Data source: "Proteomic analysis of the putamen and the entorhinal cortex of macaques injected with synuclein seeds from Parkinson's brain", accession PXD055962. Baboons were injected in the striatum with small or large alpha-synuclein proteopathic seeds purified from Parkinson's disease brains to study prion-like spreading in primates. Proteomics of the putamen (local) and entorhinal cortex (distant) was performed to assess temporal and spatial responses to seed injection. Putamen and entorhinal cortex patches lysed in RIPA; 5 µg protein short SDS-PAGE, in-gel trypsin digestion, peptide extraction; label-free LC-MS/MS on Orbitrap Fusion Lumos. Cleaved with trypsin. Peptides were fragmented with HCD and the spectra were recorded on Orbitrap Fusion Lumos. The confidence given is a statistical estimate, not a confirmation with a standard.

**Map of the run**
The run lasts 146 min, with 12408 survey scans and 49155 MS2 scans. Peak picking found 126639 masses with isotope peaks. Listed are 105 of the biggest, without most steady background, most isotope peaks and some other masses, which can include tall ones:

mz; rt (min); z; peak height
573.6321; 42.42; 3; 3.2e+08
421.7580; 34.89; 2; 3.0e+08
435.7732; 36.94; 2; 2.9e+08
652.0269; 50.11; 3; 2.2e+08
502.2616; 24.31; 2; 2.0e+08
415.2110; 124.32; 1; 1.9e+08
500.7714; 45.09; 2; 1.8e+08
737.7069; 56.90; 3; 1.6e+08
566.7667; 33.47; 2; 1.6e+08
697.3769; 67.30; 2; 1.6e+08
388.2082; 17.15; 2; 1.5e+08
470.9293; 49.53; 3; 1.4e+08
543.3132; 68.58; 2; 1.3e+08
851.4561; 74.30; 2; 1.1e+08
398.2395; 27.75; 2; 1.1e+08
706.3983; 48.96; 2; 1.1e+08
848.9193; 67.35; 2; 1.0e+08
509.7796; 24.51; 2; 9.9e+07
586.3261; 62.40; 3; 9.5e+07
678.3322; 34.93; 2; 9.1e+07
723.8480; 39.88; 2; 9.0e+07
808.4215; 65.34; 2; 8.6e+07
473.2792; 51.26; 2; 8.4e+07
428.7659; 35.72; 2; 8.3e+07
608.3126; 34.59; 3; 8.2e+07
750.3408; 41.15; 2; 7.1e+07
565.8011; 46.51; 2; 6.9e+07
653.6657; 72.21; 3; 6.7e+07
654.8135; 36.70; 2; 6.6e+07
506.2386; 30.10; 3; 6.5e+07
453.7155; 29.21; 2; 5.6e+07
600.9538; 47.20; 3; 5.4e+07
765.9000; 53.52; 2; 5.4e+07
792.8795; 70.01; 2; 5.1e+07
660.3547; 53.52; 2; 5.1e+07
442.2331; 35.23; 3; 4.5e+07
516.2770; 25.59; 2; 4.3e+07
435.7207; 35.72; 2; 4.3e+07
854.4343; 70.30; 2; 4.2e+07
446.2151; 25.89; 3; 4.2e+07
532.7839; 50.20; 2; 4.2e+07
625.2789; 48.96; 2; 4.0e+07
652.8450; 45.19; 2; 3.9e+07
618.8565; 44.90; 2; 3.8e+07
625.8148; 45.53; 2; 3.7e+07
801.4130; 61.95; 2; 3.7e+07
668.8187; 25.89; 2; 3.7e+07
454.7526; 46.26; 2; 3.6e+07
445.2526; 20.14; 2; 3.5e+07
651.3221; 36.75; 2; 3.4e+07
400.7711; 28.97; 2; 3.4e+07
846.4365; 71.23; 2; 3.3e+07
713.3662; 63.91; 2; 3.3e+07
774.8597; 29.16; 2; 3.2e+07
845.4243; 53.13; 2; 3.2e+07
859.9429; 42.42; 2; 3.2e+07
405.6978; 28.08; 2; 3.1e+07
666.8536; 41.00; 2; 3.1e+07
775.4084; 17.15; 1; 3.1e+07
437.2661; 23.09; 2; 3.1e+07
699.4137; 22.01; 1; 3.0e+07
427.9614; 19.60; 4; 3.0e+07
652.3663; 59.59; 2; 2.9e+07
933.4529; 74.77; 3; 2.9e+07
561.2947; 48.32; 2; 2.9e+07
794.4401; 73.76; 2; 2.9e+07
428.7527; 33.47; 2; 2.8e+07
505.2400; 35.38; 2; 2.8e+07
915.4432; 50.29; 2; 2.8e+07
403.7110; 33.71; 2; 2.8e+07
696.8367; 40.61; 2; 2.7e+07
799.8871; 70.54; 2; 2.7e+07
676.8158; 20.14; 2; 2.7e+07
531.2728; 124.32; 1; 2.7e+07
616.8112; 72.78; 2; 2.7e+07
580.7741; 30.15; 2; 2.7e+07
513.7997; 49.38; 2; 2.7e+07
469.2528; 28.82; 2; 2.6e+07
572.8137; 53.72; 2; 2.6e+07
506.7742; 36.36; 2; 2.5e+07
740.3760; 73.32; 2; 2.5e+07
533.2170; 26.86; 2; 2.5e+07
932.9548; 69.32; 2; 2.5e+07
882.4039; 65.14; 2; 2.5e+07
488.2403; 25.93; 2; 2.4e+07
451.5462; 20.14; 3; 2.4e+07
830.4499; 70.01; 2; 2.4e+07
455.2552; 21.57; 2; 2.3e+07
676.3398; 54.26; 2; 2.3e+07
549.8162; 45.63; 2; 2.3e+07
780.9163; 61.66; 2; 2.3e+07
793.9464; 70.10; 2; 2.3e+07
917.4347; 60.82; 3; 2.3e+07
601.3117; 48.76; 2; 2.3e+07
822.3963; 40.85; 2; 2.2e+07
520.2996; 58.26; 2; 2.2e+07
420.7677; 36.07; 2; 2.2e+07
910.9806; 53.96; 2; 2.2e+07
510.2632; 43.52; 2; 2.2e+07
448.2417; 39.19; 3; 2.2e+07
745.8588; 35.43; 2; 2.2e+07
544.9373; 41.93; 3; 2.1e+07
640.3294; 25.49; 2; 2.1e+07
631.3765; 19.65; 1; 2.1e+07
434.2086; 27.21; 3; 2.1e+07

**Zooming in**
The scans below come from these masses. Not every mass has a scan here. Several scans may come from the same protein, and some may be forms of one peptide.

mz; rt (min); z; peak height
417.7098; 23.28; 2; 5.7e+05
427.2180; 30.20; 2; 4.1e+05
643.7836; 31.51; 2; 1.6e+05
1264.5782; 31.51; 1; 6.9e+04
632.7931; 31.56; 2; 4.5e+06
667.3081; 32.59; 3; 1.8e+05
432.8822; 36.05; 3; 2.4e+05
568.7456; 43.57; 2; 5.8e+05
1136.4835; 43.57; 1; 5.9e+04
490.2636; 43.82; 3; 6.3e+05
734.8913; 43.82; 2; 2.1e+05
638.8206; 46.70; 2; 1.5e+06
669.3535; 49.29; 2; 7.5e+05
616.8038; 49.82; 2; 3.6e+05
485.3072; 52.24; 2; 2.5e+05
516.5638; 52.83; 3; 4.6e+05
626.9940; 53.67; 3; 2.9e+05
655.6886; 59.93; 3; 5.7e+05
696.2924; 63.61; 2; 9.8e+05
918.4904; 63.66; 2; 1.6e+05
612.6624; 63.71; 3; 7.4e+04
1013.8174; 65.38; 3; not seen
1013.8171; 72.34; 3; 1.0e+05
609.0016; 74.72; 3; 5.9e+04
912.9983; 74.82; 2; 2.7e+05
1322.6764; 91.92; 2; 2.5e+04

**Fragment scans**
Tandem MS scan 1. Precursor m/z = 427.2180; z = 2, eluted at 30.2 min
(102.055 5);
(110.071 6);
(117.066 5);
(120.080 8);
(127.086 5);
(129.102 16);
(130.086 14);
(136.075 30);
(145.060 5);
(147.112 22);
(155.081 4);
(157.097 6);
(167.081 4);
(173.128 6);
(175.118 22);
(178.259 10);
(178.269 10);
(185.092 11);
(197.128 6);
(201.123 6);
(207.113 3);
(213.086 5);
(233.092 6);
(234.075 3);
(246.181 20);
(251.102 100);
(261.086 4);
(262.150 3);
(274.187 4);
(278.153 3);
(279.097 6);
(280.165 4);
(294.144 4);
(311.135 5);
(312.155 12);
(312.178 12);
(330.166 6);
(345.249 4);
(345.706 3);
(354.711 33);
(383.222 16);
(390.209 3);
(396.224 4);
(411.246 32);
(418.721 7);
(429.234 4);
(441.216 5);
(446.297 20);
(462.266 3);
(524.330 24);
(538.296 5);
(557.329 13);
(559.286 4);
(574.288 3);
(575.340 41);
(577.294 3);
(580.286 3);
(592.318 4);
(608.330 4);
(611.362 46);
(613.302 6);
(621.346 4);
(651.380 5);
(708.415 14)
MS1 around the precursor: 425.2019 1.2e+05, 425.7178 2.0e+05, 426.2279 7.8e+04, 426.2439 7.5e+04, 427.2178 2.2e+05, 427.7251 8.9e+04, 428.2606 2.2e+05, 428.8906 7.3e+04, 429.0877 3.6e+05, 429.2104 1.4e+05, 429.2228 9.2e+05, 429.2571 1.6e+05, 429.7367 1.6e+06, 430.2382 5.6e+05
Assigned peaks:
147.112	y1
246.181	y2
345.249	y3
446.297	y4
575.340	y5
279.097	b2
129.102	y1-H2O
130.086	y1-NH3
557.329	y5-H2O
261.086	b2-H2O
251.102	a2
312.155	internal-ETV-H2O
330.166	internal-ETV
429.234	internal-ETVV
102.055	imm(E)
136.075	imm(Y)
Sequence: DYETVVK - high, 99%

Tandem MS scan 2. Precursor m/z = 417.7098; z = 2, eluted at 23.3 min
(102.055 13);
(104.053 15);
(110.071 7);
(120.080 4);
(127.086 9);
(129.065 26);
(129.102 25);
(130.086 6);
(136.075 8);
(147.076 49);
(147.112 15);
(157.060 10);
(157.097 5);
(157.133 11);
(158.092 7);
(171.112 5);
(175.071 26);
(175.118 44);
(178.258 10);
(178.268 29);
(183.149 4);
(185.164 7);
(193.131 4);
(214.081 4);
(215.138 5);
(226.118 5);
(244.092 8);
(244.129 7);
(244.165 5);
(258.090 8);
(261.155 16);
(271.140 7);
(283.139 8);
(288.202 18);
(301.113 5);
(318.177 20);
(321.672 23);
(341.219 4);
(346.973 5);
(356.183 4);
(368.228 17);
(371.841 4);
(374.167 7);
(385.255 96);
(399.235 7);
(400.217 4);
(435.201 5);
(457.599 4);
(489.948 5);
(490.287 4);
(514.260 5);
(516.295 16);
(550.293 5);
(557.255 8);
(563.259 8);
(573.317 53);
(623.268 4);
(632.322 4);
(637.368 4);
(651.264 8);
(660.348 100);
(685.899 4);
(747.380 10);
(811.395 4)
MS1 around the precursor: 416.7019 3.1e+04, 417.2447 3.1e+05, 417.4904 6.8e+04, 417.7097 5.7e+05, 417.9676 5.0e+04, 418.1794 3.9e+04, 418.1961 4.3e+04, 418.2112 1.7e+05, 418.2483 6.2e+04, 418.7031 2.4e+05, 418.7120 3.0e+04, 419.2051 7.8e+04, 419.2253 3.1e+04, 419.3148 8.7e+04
Assigned peaks:
175.118	y1
288.202	y2
385.255	y3
516.295	y4
573.317	y5
660.348	y6
747.380	y7
175.071	b2
158.092	y1-NH3
368.228	y3-NH3
321.672	y6-H2O++
157.060	b2-H2O
244.092	b3-H2O
301.113	b4-H2O
147.076	a2
104.053	imm(M)
Sequence: SSSGMPIR - high, 99%

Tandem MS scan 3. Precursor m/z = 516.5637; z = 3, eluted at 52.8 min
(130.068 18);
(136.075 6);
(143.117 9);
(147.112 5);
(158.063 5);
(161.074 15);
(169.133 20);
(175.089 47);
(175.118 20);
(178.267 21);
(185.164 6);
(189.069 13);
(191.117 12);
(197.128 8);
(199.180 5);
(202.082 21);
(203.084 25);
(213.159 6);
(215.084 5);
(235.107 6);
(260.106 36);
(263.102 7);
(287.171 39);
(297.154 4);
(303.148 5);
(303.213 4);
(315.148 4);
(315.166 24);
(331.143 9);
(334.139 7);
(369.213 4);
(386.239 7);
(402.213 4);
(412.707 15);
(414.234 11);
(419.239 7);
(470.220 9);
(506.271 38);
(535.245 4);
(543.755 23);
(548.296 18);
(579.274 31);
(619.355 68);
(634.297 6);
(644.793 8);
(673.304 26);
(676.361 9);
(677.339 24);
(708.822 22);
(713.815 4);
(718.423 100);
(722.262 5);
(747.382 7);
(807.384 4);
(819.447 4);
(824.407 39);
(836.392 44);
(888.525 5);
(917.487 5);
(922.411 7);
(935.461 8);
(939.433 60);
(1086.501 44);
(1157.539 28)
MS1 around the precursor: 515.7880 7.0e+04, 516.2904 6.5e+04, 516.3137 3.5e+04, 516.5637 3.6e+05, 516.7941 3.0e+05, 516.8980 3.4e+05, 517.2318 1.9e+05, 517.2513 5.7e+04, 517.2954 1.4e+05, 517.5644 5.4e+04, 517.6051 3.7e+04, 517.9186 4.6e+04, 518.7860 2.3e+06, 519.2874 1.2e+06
Assigned peaks:
175.118	y1
303.213	y2
548.296	y4
677.339	y5
824.407	y6
412.707	y6++
939.433	y7
470.220	y7++
1086.501	y8
543.755	y8++
1157.539	y9
579.274	y9++
644.793	y10++
673.304	y11++
708.822	y12++
203.084	b2
260.106	b3
807.384	y6-NH3
922.411	y7-NH3
535.245	y8-NH3++
175.089	a2
161.074	internal-GM-CO
189.069	internal-GM
235.107	internal-FD-CO
263.102	internal-FD
331.143	internal-AGMA
334.139	internal-AFD
Sequence: MAGMAFDFENMKR - high, 99%
Likely also present: SGGIVISPFR/2 at m/z 516.80, with b3 202.082, b4 315.166, b5 414.234, y3 419.239, y4 506.271, y5 619.355, y6 718.423, y8 888.525

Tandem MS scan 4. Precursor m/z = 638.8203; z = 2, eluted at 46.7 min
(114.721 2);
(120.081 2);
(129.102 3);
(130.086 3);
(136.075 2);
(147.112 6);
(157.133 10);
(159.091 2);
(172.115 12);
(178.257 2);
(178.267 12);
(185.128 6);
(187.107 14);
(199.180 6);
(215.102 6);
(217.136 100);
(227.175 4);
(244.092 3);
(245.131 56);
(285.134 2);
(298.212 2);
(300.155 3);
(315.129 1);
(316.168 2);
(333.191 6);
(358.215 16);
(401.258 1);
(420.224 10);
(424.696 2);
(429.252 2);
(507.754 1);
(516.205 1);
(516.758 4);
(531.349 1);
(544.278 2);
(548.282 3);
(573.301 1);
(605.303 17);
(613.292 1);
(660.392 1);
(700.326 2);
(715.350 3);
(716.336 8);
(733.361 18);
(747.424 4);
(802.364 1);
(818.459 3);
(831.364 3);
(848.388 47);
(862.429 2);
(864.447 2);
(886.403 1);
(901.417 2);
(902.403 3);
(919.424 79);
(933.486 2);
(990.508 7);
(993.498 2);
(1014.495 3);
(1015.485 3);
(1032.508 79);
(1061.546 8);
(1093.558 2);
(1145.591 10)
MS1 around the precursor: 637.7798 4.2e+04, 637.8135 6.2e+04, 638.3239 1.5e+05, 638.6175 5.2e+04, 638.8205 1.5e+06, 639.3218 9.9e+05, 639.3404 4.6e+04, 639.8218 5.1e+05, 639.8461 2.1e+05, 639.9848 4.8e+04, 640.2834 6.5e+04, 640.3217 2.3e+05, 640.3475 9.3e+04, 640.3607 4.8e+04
Assigned peaks:
147.112	y1
333.191	y2
420.224	y3
548.282	y4
605.303	y5
733.361	y6
848.388	y7
424.696	y7++
919.424	y8
1032.508	y9
516.758	y9++
1145.591	y10
573.301	y10++
245.131	b2
358.215	b3
429.252	b4
544.278	b5
129.102	y1-H2O
130.086	y1-NH3
316.168	y2-NH3
715.350	y6-H2O
716.336	y6-NH3
831.364	y7-NH3
901.417	y8-H2O
902.403	y8-NH3
1014.495	y9-H2O
1015.485	y9-NH3
507.754	y9-H2O++
217.136	a2
401.258	a4
157.133	internal-LA-CO
185.128	internal-LA
199.180	internal-LL-CO
227.175	internal-LL
244.092	internal-DQ
298.212	internal-LLA
300.155	internal-LAD
315.129	internal-ADQ
159.091	imm(W)
Sequence: MLLADQGQSWK - high, 99%
Likely also present: DVAGDASESALLK/2 at m/z 638.32, with b2 215.102, y5 531.349, y6 660.392, y7 747.424, y8 818.459, y9 933.486, y10 990.508, y11 1061.546

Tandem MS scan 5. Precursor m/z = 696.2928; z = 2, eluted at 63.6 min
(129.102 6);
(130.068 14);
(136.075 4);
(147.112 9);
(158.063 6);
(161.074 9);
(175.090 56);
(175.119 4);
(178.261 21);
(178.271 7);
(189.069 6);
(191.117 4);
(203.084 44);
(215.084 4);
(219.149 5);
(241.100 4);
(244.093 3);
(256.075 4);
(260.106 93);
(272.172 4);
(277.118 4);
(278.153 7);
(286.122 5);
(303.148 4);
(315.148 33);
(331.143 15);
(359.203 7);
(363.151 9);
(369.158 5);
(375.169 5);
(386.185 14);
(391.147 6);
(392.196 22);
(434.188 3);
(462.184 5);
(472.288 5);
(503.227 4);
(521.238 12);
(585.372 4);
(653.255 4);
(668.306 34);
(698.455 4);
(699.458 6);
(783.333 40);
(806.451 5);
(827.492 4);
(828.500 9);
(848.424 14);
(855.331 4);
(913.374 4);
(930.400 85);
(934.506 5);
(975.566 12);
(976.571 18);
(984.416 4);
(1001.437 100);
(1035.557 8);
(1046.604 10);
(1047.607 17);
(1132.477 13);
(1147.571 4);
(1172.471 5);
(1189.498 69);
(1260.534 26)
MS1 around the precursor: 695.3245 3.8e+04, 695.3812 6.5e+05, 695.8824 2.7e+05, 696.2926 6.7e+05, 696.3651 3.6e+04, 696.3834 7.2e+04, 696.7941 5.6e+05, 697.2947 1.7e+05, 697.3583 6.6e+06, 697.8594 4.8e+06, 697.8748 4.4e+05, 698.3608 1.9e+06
Against scan 3, the neutral mass is about 156.10 Da lighter. The peaks in common include scan 3's b2 and b3. Shifted by that mass: scan 3's y2 to 147.112 (y1 here), y4 to 392.196 (y3 here), y5 to 521.238 (y4 here), y6 to 668.306 (y5 here), y7 to 783.333 (y6 here).
Assigned peaks:
147.112	y1
278.153	y2
392.196	y3
521.238	y4
668.306	y5
783.333	y6
930.400	y7
1001.437	y8
1132.477	y9
1189.498	y10
1260.534	y11
203.084	b2
260.106	b3
391.147	b4
462.184	b5
129.102	y1-H2O
375.169	y3-NH3
503.227	y4-H2O
913.374	y7-NH3
984.416	y8-NH3
1172.471	y10-NH3
175.090	a2
363.151	a4
434.188	a5
161.074	internal-GM-CO
189.069	internal-GM
244.093	internal-EN
277.118	internal-FE
331.143	internal-AGMA
Sequence: MAGMAFDFENMK - high, 99%
Likely also present: ASGQAFELILSPR/2 at m/z 694.88, with y1 175.119, y2 272.172, y3 359.203, y4 472.288, y5 585.372, y6 698.455, y7 827.492

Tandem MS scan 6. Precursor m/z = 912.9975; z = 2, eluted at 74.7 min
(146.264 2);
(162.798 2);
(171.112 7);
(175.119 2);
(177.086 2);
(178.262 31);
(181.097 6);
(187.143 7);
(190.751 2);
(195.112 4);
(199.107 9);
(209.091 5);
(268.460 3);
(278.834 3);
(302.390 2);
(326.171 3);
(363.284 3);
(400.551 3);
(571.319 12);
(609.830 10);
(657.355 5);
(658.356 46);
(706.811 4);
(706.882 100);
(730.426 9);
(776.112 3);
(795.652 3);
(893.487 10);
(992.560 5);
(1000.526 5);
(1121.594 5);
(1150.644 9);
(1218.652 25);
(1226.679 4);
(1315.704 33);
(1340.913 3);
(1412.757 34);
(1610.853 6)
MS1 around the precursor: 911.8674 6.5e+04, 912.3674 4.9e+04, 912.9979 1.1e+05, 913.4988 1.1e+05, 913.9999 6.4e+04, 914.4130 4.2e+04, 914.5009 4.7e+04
Assigned peaks:
175.119	y1
730.426	y6
893.487	y7
992.560	y8
1121.594	y9
1218.652	y10
609.830	y10++
1315.704	y11
658.356	y11++
1412.757	y12
706.882	y12++
1610.853	y14
187.143	a2
171.112	internal-PT-CO
181.097	internal-PT-H2O
195.112	internal-PP
199.107	internal-PT
326.171	internal-PEV
Sequence: TLPTPPPEVYPTMLLR - high, 99%

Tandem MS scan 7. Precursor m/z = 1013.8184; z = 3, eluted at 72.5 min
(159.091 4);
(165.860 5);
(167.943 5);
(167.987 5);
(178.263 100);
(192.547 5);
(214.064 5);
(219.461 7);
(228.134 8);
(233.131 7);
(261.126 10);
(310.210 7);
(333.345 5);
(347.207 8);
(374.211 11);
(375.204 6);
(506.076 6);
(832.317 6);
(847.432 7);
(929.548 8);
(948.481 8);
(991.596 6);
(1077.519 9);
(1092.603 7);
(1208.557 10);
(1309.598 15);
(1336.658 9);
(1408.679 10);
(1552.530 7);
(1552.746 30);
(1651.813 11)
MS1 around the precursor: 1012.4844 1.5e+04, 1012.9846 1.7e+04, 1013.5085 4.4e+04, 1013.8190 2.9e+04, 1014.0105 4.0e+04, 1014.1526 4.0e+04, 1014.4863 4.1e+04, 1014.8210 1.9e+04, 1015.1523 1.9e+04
Assigned peaks:
847.432	y7
948.481	y8
1077.519	y9
1208.557	y10
1309.598	y11
1408.679	y12
261.126	b2
374.211	b3
310.210	b3-CH4SO
233.131	a2
159.091	imm(W)
Sequence: M[+15.9949]LLADQGQSWKEEVVTMETWQEGSLK - fairly high, 90%
Likely also present: AVGFVSEDEYLEIQGITR/2 at m/z 1013.51, with b3 228.134, b4 375.204, y9 1092.603, y13 1552.746, y14 1651.813

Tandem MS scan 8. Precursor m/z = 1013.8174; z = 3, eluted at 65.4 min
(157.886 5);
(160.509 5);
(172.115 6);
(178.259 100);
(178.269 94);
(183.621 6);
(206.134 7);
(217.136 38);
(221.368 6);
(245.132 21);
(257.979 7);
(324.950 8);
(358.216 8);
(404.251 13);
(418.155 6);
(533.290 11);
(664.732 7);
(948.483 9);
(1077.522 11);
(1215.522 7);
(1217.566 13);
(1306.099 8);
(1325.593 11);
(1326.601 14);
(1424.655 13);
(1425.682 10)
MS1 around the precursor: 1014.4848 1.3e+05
Against scan 4, this peptide measures about 1762.80 Da heavier. The peaks in common include scan 4's b2 and b3. Moved by the same mass, divided by the ion's charge: that scan's y7++ to 1306.099 (y22++ here).
Assigned peaks:
404.251	y4
533.290	y5
948.483	y8
1077.522	y9
1325.593	y11
1424.655	y12
1306.099	y22++
245.132	b2
358.216	b3
217.136	a2
1326.601	y11 M+1
Sequence: MLLADQGQSWKEEVVTM[+15.9949]ETWQEGSLK - fairly high, 90%

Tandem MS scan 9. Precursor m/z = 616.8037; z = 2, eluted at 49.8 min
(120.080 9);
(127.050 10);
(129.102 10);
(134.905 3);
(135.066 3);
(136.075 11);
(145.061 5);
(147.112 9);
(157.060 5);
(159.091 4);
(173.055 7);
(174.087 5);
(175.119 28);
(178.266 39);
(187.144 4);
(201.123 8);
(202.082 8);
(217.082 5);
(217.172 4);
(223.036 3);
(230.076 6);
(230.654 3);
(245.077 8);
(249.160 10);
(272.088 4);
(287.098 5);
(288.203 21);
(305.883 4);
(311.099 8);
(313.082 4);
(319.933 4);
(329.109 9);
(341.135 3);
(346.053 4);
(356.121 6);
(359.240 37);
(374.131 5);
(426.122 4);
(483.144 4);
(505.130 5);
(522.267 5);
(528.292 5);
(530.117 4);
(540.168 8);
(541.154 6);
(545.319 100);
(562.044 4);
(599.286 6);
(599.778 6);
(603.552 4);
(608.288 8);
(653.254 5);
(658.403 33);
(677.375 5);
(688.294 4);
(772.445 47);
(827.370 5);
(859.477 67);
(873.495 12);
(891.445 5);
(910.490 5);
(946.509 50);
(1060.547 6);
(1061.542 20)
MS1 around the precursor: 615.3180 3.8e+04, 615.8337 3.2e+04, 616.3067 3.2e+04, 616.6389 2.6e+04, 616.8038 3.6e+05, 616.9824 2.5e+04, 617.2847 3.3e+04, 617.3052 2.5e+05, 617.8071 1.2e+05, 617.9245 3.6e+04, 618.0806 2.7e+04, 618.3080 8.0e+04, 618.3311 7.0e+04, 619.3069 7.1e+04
Assigned peaks:
175.119	y1
288.203	y2
359.240	y3
545.319	y4
658.403	y5
772.445	y6
859.477	y7
946.509	y8
1060.547	y9
173.055	b2
287.098	b3
374.131	b4
688.294	b7
528.292	y4-NH3
522.267	y9-NH3++
356.121	b4-H2O
145.061	a2
608.288	parent-NH3++
174.087	internal-NS-CO
202.082	internal-NS
230.076	internal-N[+0.9840]N
159.091	imm(W)
Sequence: GN[+0.9840]NSSNIWALR - fairly high, 90% / GNN[+0.9840]SSNIWALR - very low, 5%

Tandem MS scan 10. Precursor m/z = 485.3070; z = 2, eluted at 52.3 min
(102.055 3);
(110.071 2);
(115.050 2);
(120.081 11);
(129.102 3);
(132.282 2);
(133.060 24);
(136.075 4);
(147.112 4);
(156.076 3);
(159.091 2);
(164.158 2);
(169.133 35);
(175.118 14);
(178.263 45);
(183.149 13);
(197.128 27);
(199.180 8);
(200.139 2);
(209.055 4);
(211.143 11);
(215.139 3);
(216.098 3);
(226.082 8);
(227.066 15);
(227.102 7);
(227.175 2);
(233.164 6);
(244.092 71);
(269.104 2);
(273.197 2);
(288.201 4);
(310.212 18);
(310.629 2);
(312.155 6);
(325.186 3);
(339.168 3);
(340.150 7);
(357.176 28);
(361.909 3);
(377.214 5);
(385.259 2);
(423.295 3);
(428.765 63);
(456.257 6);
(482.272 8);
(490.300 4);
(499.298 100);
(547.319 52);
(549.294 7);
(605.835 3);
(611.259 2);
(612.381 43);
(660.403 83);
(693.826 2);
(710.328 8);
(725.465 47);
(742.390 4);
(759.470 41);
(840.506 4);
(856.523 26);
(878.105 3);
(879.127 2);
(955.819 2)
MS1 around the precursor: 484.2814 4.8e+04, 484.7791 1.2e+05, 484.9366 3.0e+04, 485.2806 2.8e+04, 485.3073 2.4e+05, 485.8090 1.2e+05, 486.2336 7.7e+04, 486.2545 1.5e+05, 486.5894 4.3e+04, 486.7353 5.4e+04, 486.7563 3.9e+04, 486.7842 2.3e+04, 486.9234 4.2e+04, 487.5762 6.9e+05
Assigned peaks:
175.118	y1
377.214	y3
490.300	y4
547.319	y5
660.403	y6
759.470	y7
856.523	y8
428.765	y8++
211.143	b2
310.212	b3
423.295	b4
183.149	a2
Sequence: IPVLGLTTR - high, 99%
Likely also present: DQLLPNLR/2 at m/z 484.78, with b2 244.092, y2 288.201, b3 357.176, y4 499.298, y5 612.381, y6 725.465

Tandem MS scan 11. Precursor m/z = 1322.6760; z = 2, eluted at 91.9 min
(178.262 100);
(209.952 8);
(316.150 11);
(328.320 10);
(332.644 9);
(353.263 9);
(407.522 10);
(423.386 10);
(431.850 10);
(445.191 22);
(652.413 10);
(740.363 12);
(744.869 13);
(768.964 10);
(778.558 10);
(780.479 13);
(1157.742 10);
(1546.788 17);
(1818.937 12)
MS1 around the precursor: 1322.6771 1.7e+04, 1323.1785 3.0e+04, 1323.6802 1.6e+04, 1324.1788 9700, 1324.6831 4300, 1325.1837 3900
Assigned peaks:
652.413	y6
780.479	y8
1546.788	y14
316.150	b3
445.191	b4
Sequence: SEVEIPATVTAFVFEEDGAPVPALR - low, 60%

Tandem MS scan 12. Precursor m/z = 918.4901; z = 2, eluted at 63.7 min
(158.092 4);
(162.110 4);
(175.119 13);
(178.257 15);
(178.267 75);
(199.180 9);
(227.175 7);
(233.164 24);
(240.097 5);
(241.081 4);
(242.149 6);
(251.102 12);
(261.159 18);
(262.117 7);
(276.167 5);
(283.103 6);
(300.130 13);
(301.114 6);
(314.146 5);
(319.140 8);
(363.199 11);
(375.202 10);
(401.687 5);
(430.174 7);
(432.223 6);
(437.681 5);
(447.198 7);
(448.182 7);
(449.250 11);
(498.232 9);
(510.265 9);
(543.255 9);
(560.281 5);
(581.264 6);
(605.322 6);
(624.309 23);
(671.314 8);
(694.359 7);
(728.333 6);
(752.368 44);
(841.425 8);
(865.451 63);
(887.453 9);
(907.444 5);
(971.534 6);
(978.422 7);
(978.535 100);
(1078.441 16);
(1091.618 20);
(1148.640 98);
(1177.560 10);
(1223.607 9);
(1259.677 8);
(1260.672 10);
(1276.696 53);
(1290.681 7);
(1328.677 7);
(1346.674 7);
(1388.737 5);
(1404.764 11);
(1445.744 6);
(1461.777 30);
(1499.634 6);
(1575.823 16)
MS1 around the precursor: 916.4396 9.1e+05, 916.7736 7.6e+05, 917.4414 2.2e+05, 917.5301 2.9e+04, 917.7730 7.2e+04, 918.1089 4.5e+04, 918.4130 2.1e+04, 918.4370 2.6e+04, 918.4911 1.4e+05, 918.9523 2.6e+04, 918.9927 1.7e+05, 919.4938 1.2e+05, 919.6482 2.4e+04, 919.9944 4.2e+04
Assigned peaks:
175.119	y1
276.167	y2
363.199	y3
510.265	y4
624.309	y5
752.368	y6
865.451	y7
978.535	y8
1091.618	y9
1148.640	y10
1276.696	y11
1404.764	y12
1461.777	y13
1575.823	y14
261.159	b2
375.202	b3
432.223	b4
560.281	b5
971.534	b9
158.092	y1-NH3
1259.677	y11-NH3
543.255	b5-NH3
671.314	b6-NH3
728.333	b7-NH3
841.425	b8-NH3
233.164	a2
199.180	internal-II-CO
227.175	internal-II
242.149	internal-IQ
262.117	internal-FN
300.130	internal-NGQ
314.146	internal-GQQ
319.140	internal-FNG
447.198	internal-FNGQ
1260.672	y11-NH3 M+1
Sequence: LFNGQQGIIIQNFSTR - high, 99%

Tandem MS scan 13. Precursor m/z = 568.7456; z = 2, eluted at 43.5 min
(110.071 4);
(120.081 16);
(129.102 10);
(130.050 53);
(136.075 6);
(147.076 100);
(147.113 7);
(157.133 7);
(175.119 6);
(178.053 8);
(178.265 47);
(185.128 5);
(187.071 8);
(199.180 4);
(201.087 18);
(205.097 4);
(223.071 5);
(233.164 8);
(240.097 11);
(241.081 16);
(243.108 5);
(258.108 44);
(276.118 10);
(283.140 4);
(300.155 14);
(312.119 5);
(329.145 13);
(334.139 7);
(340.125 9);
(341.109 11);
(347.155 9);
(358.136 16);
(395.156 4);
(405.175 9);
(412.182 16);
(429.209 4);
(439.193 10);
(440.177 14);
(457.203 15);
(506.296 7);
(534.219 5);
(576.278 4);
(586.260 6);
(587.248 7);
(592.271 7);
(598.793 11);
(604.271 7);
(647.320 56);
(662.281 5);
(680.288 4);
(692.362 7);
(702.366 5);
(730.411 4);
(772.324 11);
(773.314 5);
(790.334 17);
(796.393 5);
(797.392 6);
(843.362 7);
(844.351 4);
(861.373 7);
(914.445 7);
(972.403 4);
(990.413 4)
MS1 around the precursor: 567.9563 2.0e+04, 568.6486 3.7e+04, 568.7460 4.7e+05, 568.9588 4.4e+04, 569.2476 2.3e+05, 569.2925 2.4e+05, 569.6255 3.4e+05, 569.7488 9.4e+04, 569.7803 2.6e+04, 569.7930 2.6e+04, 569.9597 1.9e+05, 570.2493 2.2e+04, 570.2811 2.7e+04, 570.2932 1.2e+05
Assigned peaks:
147.076	y1
276.118	y2
347.155	y3
680.288	y6
243.108	b2
358.136	b3
457.203	b4
604.271	b5
790.334	b7
861.373	b8
990.413	b9
130.050	y1-NH3
258.108	y2-H2O
329.145	y3-H2O
662.281	y6-H2O
340.125	b3-H2O
341.109	b3-NH3
439.193	b4-H2O
440.177	b4-NH3
586.260	b5-H2O
587.248	b5-NH3
772.324	b7-H2O
773.314	b7-NH3
843.362	b8-H2O
844.351	b8-NH3
972.403	b9-H2O
429.209	a4
576.278	a5
187.071	internal-GE
201.087	internal-EA
205.097	internal-FG
334.139	internal-FGE
405.175	internal-FGEA
120.081	imm(F)
Sequence: QNDVFGEAEQ - high, 99%

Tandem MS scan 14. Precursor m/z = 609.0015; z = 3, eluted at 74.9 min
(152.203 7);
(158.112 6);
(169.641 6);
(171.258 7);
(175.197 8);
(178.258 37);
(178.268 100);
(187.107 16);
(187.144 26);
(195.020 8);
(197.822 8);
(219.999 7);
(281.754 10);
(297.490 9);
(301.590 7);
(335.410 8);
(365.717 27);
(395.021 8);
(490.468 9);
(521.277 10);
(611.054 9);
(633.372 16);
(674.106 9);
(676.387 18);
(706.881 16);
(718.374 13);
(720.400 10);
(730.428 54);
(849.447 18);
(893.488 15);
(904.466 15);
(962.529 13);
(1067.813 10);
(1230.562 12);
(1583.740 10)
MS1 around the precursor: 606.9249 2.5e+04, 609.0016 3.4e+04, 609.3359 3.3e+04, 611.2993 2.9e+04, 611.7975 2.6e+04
Same neutral mass as scan 6, in a different charge state and at about the same time. Shared peaks include that scan's y6, y7 and y12++.
Assigned peaks:
633.372	y5
730.428	y6
365.717	y6++
893.488	y7
706.881	y12++
187.144	a2
Sequence: TLPTPPPEVYPTMLLR - fairly high, 90%

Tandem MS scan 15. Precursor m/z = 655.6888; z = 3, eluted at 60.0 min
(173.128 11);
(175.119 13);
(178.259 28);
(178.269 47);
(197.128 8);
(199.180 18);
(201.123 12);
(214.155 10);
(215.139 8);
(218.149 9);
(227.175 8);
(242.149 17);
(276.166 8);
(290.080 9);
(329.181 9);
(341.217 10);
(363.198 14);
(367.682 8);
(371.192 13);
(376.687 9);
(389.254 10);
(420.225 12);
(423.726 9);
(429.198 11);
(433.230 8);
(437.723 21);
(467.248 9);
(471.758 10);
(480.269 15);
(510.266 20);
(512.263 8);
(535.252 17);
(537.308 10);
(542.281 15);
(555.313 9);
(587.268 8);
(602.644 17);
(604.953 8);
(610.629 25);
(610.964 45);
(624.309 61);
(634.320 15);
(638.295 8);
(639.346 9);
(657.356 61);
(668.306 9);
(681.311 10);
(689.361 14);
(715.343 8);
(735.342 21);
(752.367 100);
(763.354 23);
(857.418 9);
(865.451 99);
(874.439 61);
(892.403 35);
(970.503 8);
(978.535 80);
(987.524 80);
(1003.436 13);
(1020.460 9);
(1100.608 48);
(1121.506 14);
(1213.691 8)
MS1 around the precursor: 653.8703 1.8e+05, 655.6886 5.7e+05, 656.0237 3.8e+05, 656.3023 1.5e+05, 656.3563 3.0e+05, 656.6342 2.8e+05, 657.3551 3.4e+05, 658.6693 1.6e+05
Relative to scan 12, the neutral mass is about 129.08 Da heavier. Recurring here: scan 12's y1, y2, y3, y4, y5, y6, y7 and y8. Moved by the same mass: that scan's b5 to 689.361 (b6 here), b9 to 1100.608 (b10 here).
Assigned peaks:
175.119	y1
276.166	y2
363.198	y3
510.266	y4
624.309	y5
752.367	y6
376.687	y6++
865.451	y7
433.230	y7++
978.535	y8
389.254	b3
689.361	b6
874.439	b8
437.723	b8++
987.524	b9
1100.608	b10
1213.691	b11
735.342	y6-NH3
367.682	y6-H2O++
537.308	y9-H2O++
857.418	b8-NH3
970.503	b9-NH3
199.180	internal-II-CO
214.155	internal-IQ-CO
227.175	internal-II
242.149	internal-IQ
Sequence: KLFN[+0.9840]GQQGIIIQNFSTR - fairly high, 95%

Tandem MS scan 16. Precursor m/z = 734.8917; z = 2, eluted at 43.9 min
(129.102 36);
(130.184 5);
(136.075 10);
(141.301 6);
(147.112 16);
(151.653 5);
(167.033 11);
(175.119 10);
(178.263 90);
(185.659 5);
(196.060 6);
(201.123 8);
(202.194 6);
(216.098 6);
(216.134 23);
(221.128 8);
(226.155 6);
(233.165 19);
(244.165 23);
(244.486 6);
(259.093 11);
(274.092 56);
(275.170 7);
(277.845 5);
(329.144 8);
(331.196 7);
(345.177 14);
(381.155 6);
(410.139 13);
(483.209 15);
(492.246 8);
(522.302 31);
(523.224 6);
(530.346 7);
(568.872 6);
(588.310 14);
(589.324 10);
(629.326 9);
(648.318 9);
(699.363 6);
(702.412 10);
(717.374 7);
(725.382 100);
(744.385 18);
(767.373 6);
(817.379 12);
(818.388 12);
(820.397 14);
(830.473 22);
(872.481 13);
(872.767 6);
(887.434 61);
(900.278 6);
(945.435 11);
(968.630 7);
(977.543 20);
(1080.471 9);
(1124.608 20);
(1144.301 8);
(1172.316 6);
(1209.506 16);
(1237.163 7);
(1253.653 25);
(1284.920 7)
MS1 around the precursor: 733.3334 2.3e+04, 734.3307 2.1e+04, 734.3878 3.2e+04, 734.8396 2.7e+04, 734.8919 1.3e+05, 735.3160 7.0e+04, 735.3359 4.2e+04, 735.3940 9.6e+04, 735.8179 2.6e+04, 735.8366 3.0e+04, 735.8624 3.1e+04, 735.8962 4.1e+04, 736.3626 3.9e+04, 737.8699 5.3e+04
Assigned peaks:
147.112	y1
275.170	y2
589.324	y5
702.412	y6
830.473	y7
977.543	y8
1124.608	y9
1253.653	y10
216.134	b2
345.177	b3
492.246	b4
767.373	b6
129.102	y1-H2O
Sequence: SKEFFQINSLQK - high, 99%

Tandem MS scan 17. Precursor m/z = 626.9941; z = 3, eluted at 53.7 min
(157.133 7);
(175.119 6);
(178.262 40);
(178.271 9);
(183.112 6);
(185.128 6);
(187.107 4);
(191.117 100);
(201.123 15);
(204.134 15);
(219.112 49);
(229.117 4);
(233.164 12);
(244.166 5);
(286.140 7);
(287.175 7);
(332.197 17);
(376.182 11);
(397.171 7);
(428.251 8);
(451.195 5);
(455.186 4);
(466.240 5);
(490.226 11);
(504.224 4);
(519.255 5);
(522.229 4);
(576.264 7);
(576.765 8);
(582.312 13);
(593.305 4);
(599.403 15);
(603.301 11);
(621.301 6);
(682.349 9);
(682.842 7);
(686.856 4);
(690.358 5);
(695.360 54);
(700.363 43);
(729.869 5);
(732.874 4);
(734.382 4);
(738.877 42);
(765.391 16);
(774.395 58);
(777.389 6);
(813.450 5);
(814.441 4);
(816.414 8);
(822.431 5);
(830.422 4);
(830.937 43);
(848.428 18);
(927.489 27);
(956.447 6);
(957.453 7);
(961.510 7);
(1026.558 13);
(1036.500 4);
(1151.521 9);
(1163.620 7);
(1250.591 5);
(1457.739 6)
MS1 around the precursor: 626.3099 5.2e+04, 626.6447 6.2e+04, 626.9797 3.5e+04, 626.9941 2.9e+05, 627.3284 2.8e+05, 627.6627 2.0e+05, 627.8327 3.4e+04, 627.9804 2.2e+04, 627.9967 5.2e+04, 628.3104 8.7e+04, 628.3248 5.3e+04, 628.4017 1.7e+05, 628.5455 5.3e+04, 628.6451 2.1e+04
Assigned peaks:
204.134	y2
376.182	y4
490.226	y5
700.363	y7
813.450	y8
927.489	y9
1026.558	y10
1163.620	y11
582.312	y11++
695.360	y13++
738.877	y14++
774.395	y15++
830.937	y16++
219.112	b2
332.197	b3
187.107	y2-NH3
729.869	y14-H2O++
765.391	y15-H2O++
822.431	y16-NH3++
191.117	a2
157.133	internal-LA-CO
185.128	internal-LA
451.195	internal-SPEH
690.358	internal-PEHVNL
Sequence: AFLASPEHVNLPINGN[+0.9840]GK - fairly high, 90%

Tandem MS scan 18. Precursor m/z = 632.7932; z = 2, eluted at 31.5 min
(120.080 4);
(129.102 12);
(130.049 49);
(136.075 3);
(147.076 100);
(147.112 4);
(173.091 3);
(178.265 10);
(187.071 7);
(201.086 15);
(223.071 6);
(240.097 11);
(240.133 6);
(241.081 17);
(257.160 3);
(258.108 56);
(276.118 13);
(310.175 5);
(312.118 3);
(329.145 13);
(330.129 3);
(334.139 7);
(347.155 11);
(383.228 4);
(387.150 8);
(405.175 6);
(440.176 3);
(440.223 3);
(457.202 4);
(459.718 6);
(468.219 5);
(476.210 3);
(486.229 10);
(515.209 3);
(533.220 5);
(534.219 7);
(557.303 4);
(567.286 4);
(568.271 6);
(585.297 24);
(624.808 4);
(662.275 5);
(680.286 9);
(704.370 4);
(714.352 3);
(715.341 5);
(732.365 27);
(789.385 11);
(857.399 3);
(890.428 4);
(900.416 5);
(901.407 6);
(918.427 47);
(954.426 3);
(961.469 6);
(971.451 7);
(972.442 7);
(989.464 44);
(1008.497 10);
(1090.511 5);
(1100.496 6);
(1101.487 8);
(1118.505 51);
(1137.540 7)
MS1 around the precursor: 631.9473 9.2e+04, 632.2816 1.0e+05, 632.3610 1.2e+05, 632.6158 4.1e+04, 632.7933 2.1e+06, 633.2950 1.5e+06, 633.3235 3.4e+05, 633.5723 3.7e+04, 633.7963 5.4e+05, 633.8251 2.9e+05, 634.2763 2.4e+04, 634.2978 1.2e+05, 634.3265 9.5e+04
Compared with scan 13, the neutral mass is about 128.10 Da heavier. Shared peaks include scan 13's y1, y2, y3 and y6. Moved by the same mass: that scan's b3 to 486.229 (b4 here), b4 to 585.297 (b5 here), b5 to 732.365 (b6 here), b7 to 918.427 (b8 here), b8 to 989.464 (b9 here).
Assigned peaks:
147.076	y1
276.118	y2
347.155	y3
533.220	y5
680.286	y6
257.160	b2
486.229	b4
585.297	b5
732.365	b6
789.385	b7
918.427	b8
459.718	b8++
989.464	b9
1118.505	b10
130.049	y1-NH3
258.108	y2-H2O
329.145	y3-H2O
330.129	y3-NH3
515.209	y5-H2O
662.275	y6-H2O
240.133	b2-NH3
468.219	b4-H2O
567.286	b5-H2O
568.271	b5-NH3
714.352	b6-H2O
715.341	b6-NH3
900.416	b8-H2O
901.407	b8-NH3
971.451	b9-H2O
972.442	b9-NH3
1100.496	b10-H2O
1101.487	b10-NH3
557.303	a5
704.370	a6
890.428	a8
961.469	a9
1090.511	a10
173.091	internal-EA-CO
187.071	internal-GE
201.086	internal-EA
334.139	internal-FGE
387.150	internal-GEAE
405.175	internal-FGEA
457.202	internal-QNDV
476.210	internal-NDVF
120.080	imm(F)
Sequence: KQNDVFGEAEQ - high, 99%

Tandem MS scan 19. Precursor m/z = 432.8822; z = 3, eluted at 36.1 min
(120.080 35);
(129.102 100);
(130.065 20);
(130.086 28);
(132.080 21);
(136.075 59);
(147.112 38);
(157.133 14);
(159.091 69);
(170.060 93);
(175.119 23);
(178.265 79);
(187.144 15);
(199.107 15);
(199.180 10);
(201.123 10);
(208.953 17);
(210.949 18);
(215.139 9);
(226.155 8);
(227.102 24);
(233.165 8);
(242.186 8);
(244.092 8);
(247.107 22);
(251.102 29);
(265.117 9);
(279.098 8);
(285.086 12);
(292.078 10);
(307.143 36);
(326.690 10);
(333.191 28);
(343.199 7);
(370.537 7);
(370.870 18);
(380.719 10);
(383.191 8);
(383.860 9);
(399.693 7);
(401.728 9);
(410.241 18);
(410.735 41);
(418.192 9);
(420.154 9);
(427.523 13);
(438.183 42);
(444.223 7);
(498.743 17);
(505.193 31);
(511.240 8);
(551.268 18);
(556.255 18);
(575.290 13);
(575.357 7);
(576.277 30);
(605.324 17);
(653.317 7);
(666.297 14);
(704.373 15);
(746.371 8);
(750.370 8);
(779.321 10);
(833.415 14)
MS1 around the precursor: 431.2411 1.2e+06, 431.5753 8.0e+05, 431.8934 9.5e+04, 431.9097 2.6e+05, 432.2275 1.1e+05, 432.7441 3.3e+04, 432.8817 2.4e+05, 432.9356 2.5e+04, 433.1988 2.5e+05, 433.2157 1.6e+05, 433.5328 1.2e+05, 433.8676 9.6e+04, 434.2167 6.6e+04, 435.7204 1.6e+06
Assigned peaks:
147.112	y1
307.143	y2
438.183	y3
551.268	y4
666.297	y5
242.186	b2
746.371	b6
129.102	y1-H2O
130.086	y1-NH3
136.075	imm(Y)
Sequence: LKPEYDIMC[+57.0215]K - fairly high, 95%

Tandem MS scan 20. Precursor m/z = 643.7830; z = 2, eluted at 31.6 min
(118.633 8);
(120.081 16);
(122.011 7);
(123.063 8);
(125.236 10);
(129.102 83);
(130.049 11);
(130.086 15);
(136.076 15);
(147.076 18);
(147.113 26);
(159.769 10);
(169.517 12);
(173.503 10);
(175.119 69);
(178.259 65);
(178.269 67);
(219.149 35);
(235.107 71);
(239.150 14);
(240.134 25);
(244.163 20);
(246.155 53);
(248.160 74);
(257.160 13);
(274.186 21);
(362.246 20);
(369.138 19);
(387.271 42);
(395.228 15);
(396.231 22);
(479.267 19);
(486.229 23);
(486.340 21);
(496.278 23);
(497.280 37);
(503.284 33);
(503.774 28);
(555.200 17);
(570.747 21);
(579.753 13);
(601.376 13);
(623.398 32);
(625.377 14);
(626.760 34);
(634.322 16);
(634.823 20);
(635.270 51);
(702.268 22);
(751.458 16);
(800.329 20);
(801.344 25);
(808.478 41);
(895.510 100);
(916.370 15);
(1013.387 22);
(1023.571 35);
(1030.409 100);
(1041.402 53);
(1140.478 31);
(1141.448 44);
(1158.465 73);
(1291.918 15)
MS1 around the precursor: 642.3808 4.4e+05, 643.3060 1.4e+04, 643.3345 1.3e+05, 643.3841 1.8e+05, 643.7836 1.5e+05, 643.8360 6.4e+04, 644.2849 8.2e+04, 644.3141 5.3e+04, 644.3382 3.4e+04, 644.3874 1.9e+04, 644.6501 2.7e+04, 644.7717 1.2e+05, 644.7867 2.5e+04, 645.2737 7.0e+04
Relative to scan 18, the neutral mass is about 21.98 Da heavier. Shared peaks include scan 18's b2, b4 and y1. Moved by the same mass: scan 18's b10 to 1140.478, y3 to 369.138, y5 to 555.200, y6 to 702.268.
Assigned peaks:
147.076	y1
369.138	y3
555.200	y5
702.268	y6
801.344	y7
916.370	y8
1030.409	y9
1158.465	y10
257.160	b2
486.229	b4
1140.478	b10
570.747	b10++
130.049	y1-NH3
1013.387	y9-NH3
1141.448	y10-NH3
239.150	b2-H2O
240.134	b2-NH3
635.270	parent-NH3++
120.081	imm(F)
Sequence: KQNDVFGEAEQ with a sodium ion in place of a proton (+21.982 Da); the site is not settled - fairly high, 90%

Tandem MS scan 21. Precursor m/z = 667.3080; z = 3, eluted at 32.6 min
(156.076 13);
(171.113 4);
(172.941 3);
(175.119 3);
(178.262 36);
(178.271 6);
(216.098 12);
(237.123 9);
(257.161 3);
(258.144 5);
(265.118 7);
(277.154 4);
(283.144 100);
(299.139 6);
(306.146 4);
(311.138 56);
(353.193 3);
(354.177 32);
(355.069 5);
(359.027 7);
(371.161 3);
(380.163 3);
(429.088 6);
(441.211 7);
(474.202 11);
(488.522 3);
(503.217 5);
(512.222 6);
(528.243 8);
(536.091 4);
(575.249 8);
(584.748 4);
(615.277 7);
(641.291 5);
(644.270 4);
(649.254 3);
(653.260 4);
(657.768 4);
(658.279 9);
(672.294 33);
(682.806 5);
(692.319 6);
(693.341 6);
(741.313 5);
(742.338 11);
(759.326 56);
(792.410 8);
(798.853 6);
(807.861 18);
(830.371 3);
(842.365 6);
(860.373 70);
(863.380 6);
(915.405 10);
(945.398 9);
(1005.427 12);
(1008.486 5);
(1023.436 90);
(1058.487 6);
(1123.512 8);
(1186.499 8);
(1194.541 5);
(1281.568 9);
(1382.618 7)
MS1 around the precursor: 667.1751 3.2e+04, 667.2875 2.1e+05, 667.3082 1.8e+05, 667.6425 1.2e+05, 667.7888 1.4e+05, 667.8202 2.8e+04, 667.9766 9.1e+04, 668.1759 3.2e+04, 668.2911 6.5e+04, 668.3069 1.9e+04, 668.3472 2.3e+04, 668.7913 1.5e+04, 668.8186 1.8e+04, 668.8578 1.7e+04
Assigned peaks:
693.341	y6
792.410	y7
1008.486	y9
1123.512	y10
1194.541	y11
1281.568	y12
641.291	y12++
1382.618	y13
742.338	y14++
807.861	y15++
915.405	y17++
171.113	b2
258.144	b3
682.806	y13-H2O++
798.853	y15-H2O++
863.380	y16-NH3++
860.373	b9-NH3
Sequence: GLSQMTTSADTDVDTSKDK - high, 99%

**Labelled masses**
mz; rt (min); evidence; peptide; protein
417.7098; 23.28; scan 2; SSSGMPIR; ADD2
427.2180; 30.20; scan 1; DYETVVK; PPP5C
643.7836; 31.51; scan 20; KQNDVFGEAEQ with a sodium ion in place of a proton (+21.982 Da) (unlocalised); GDI1
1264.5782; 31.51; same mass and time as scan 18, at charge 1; KQNDVFGEAEQ; GDI1
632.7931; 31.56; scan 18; KQNDVFGEAEQ; GDI1
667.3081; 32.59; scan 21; GLSQMTTSADTDVDTSKDK; ADD2
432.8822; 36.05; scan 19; LKPEYDIMC[+57.0215]K; OLA1
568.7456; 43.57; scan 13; QNDVFGEAEQ; GDI1
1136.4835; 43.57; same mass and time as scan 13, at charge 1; QNDVFGEAEQ; GDI1
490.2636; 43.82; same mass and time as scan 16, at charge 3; SKEFFQINSLQK; glutathione transferase (A0A2I3MAK1)
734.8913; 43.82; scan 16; SKEFFQINSLQK; glutathione transferase (A0A2I3MAK1)
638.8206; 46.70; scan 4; MLLADQGQSWK; GSTP1
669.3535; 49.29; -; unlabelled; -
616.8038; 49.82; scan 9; GN[+0.9840]NSSNIWALR (site uncertain); ADD2
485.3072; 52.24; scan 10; IPVLGLTTR; GRIN1
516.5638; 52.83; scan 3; MAGMAFDFENMKR; GDI1
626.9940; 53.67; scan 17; AFLASPEHVNLPINGN[+0.9840]GK; GSTP1
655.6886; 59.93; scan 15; KLFN[+0.9840]GQQGIIIQNFSTR; NEGR1
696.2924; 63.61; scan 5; MAGMAFDFENMK; GDI1
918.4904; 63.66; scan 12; LFNGQQGIIIQNFSTR; NEGR1
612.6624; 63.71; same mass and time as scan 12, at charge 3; LFNGQQGIIIQNFSTR; NEGR1
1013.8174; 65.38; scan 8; MLLADQGQSWKEEVVTM[+15.9949]ETWQEGSLK; GSTP1
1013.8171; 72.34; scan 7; M[+15.9949]LLADQGQSWKEEVVTMETWQEGSLK; GSTP1
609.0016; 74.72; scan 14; TLPTPPPEVYPTMLLR; glutathione transferase (A0A2I3MAK1)
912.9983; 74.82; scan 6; TLPTPPPEVYPTMLLR; glutathione transferase (A0A2I3MAK1)
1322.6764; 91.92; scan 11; SEVEIPATVTAFVFEEDGAPVPALR (uncertain); ADD2, if the peptide is right

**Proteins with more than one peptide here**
- Scans 2, 9 and 21: 3 peptides of Adducin 2 (ADD2, A0A096N0H9, Papio anubis). These scans cover residues 78-88, 471-478 and 665-683 of its 726 residues. Scan 11 may belong here too.
- Scans 3, 5, 13, 18 and 20: 4 peptides of Rab GDP dissociation inhibitor (GDI1, A0A2I3M2R1, Papio anubis). These scans cover residues 454-477 of its 477 residues.
- Scans 4, 7, 8 and 17: 3 peptides of Glutathione S-transferase (GSTP1, A0A2I3M2F5, Papio anubis). These scans cover residues 20-45 and 192-209 of its 210 residues.
- Scans 6, 14 and 16: 2 peptides of glutathione transferase (A0A2I3MAK1, Papio anubis). These scans cover residues 42-53 and 224-239 of its 244 residues.
- Scans 12 and 15: 2 peptides of Neuronal growth regulator 1 (NEGR1, A0A2I3LW92, Papio anubis). These scans cover residues 263-279 of its 354 residues.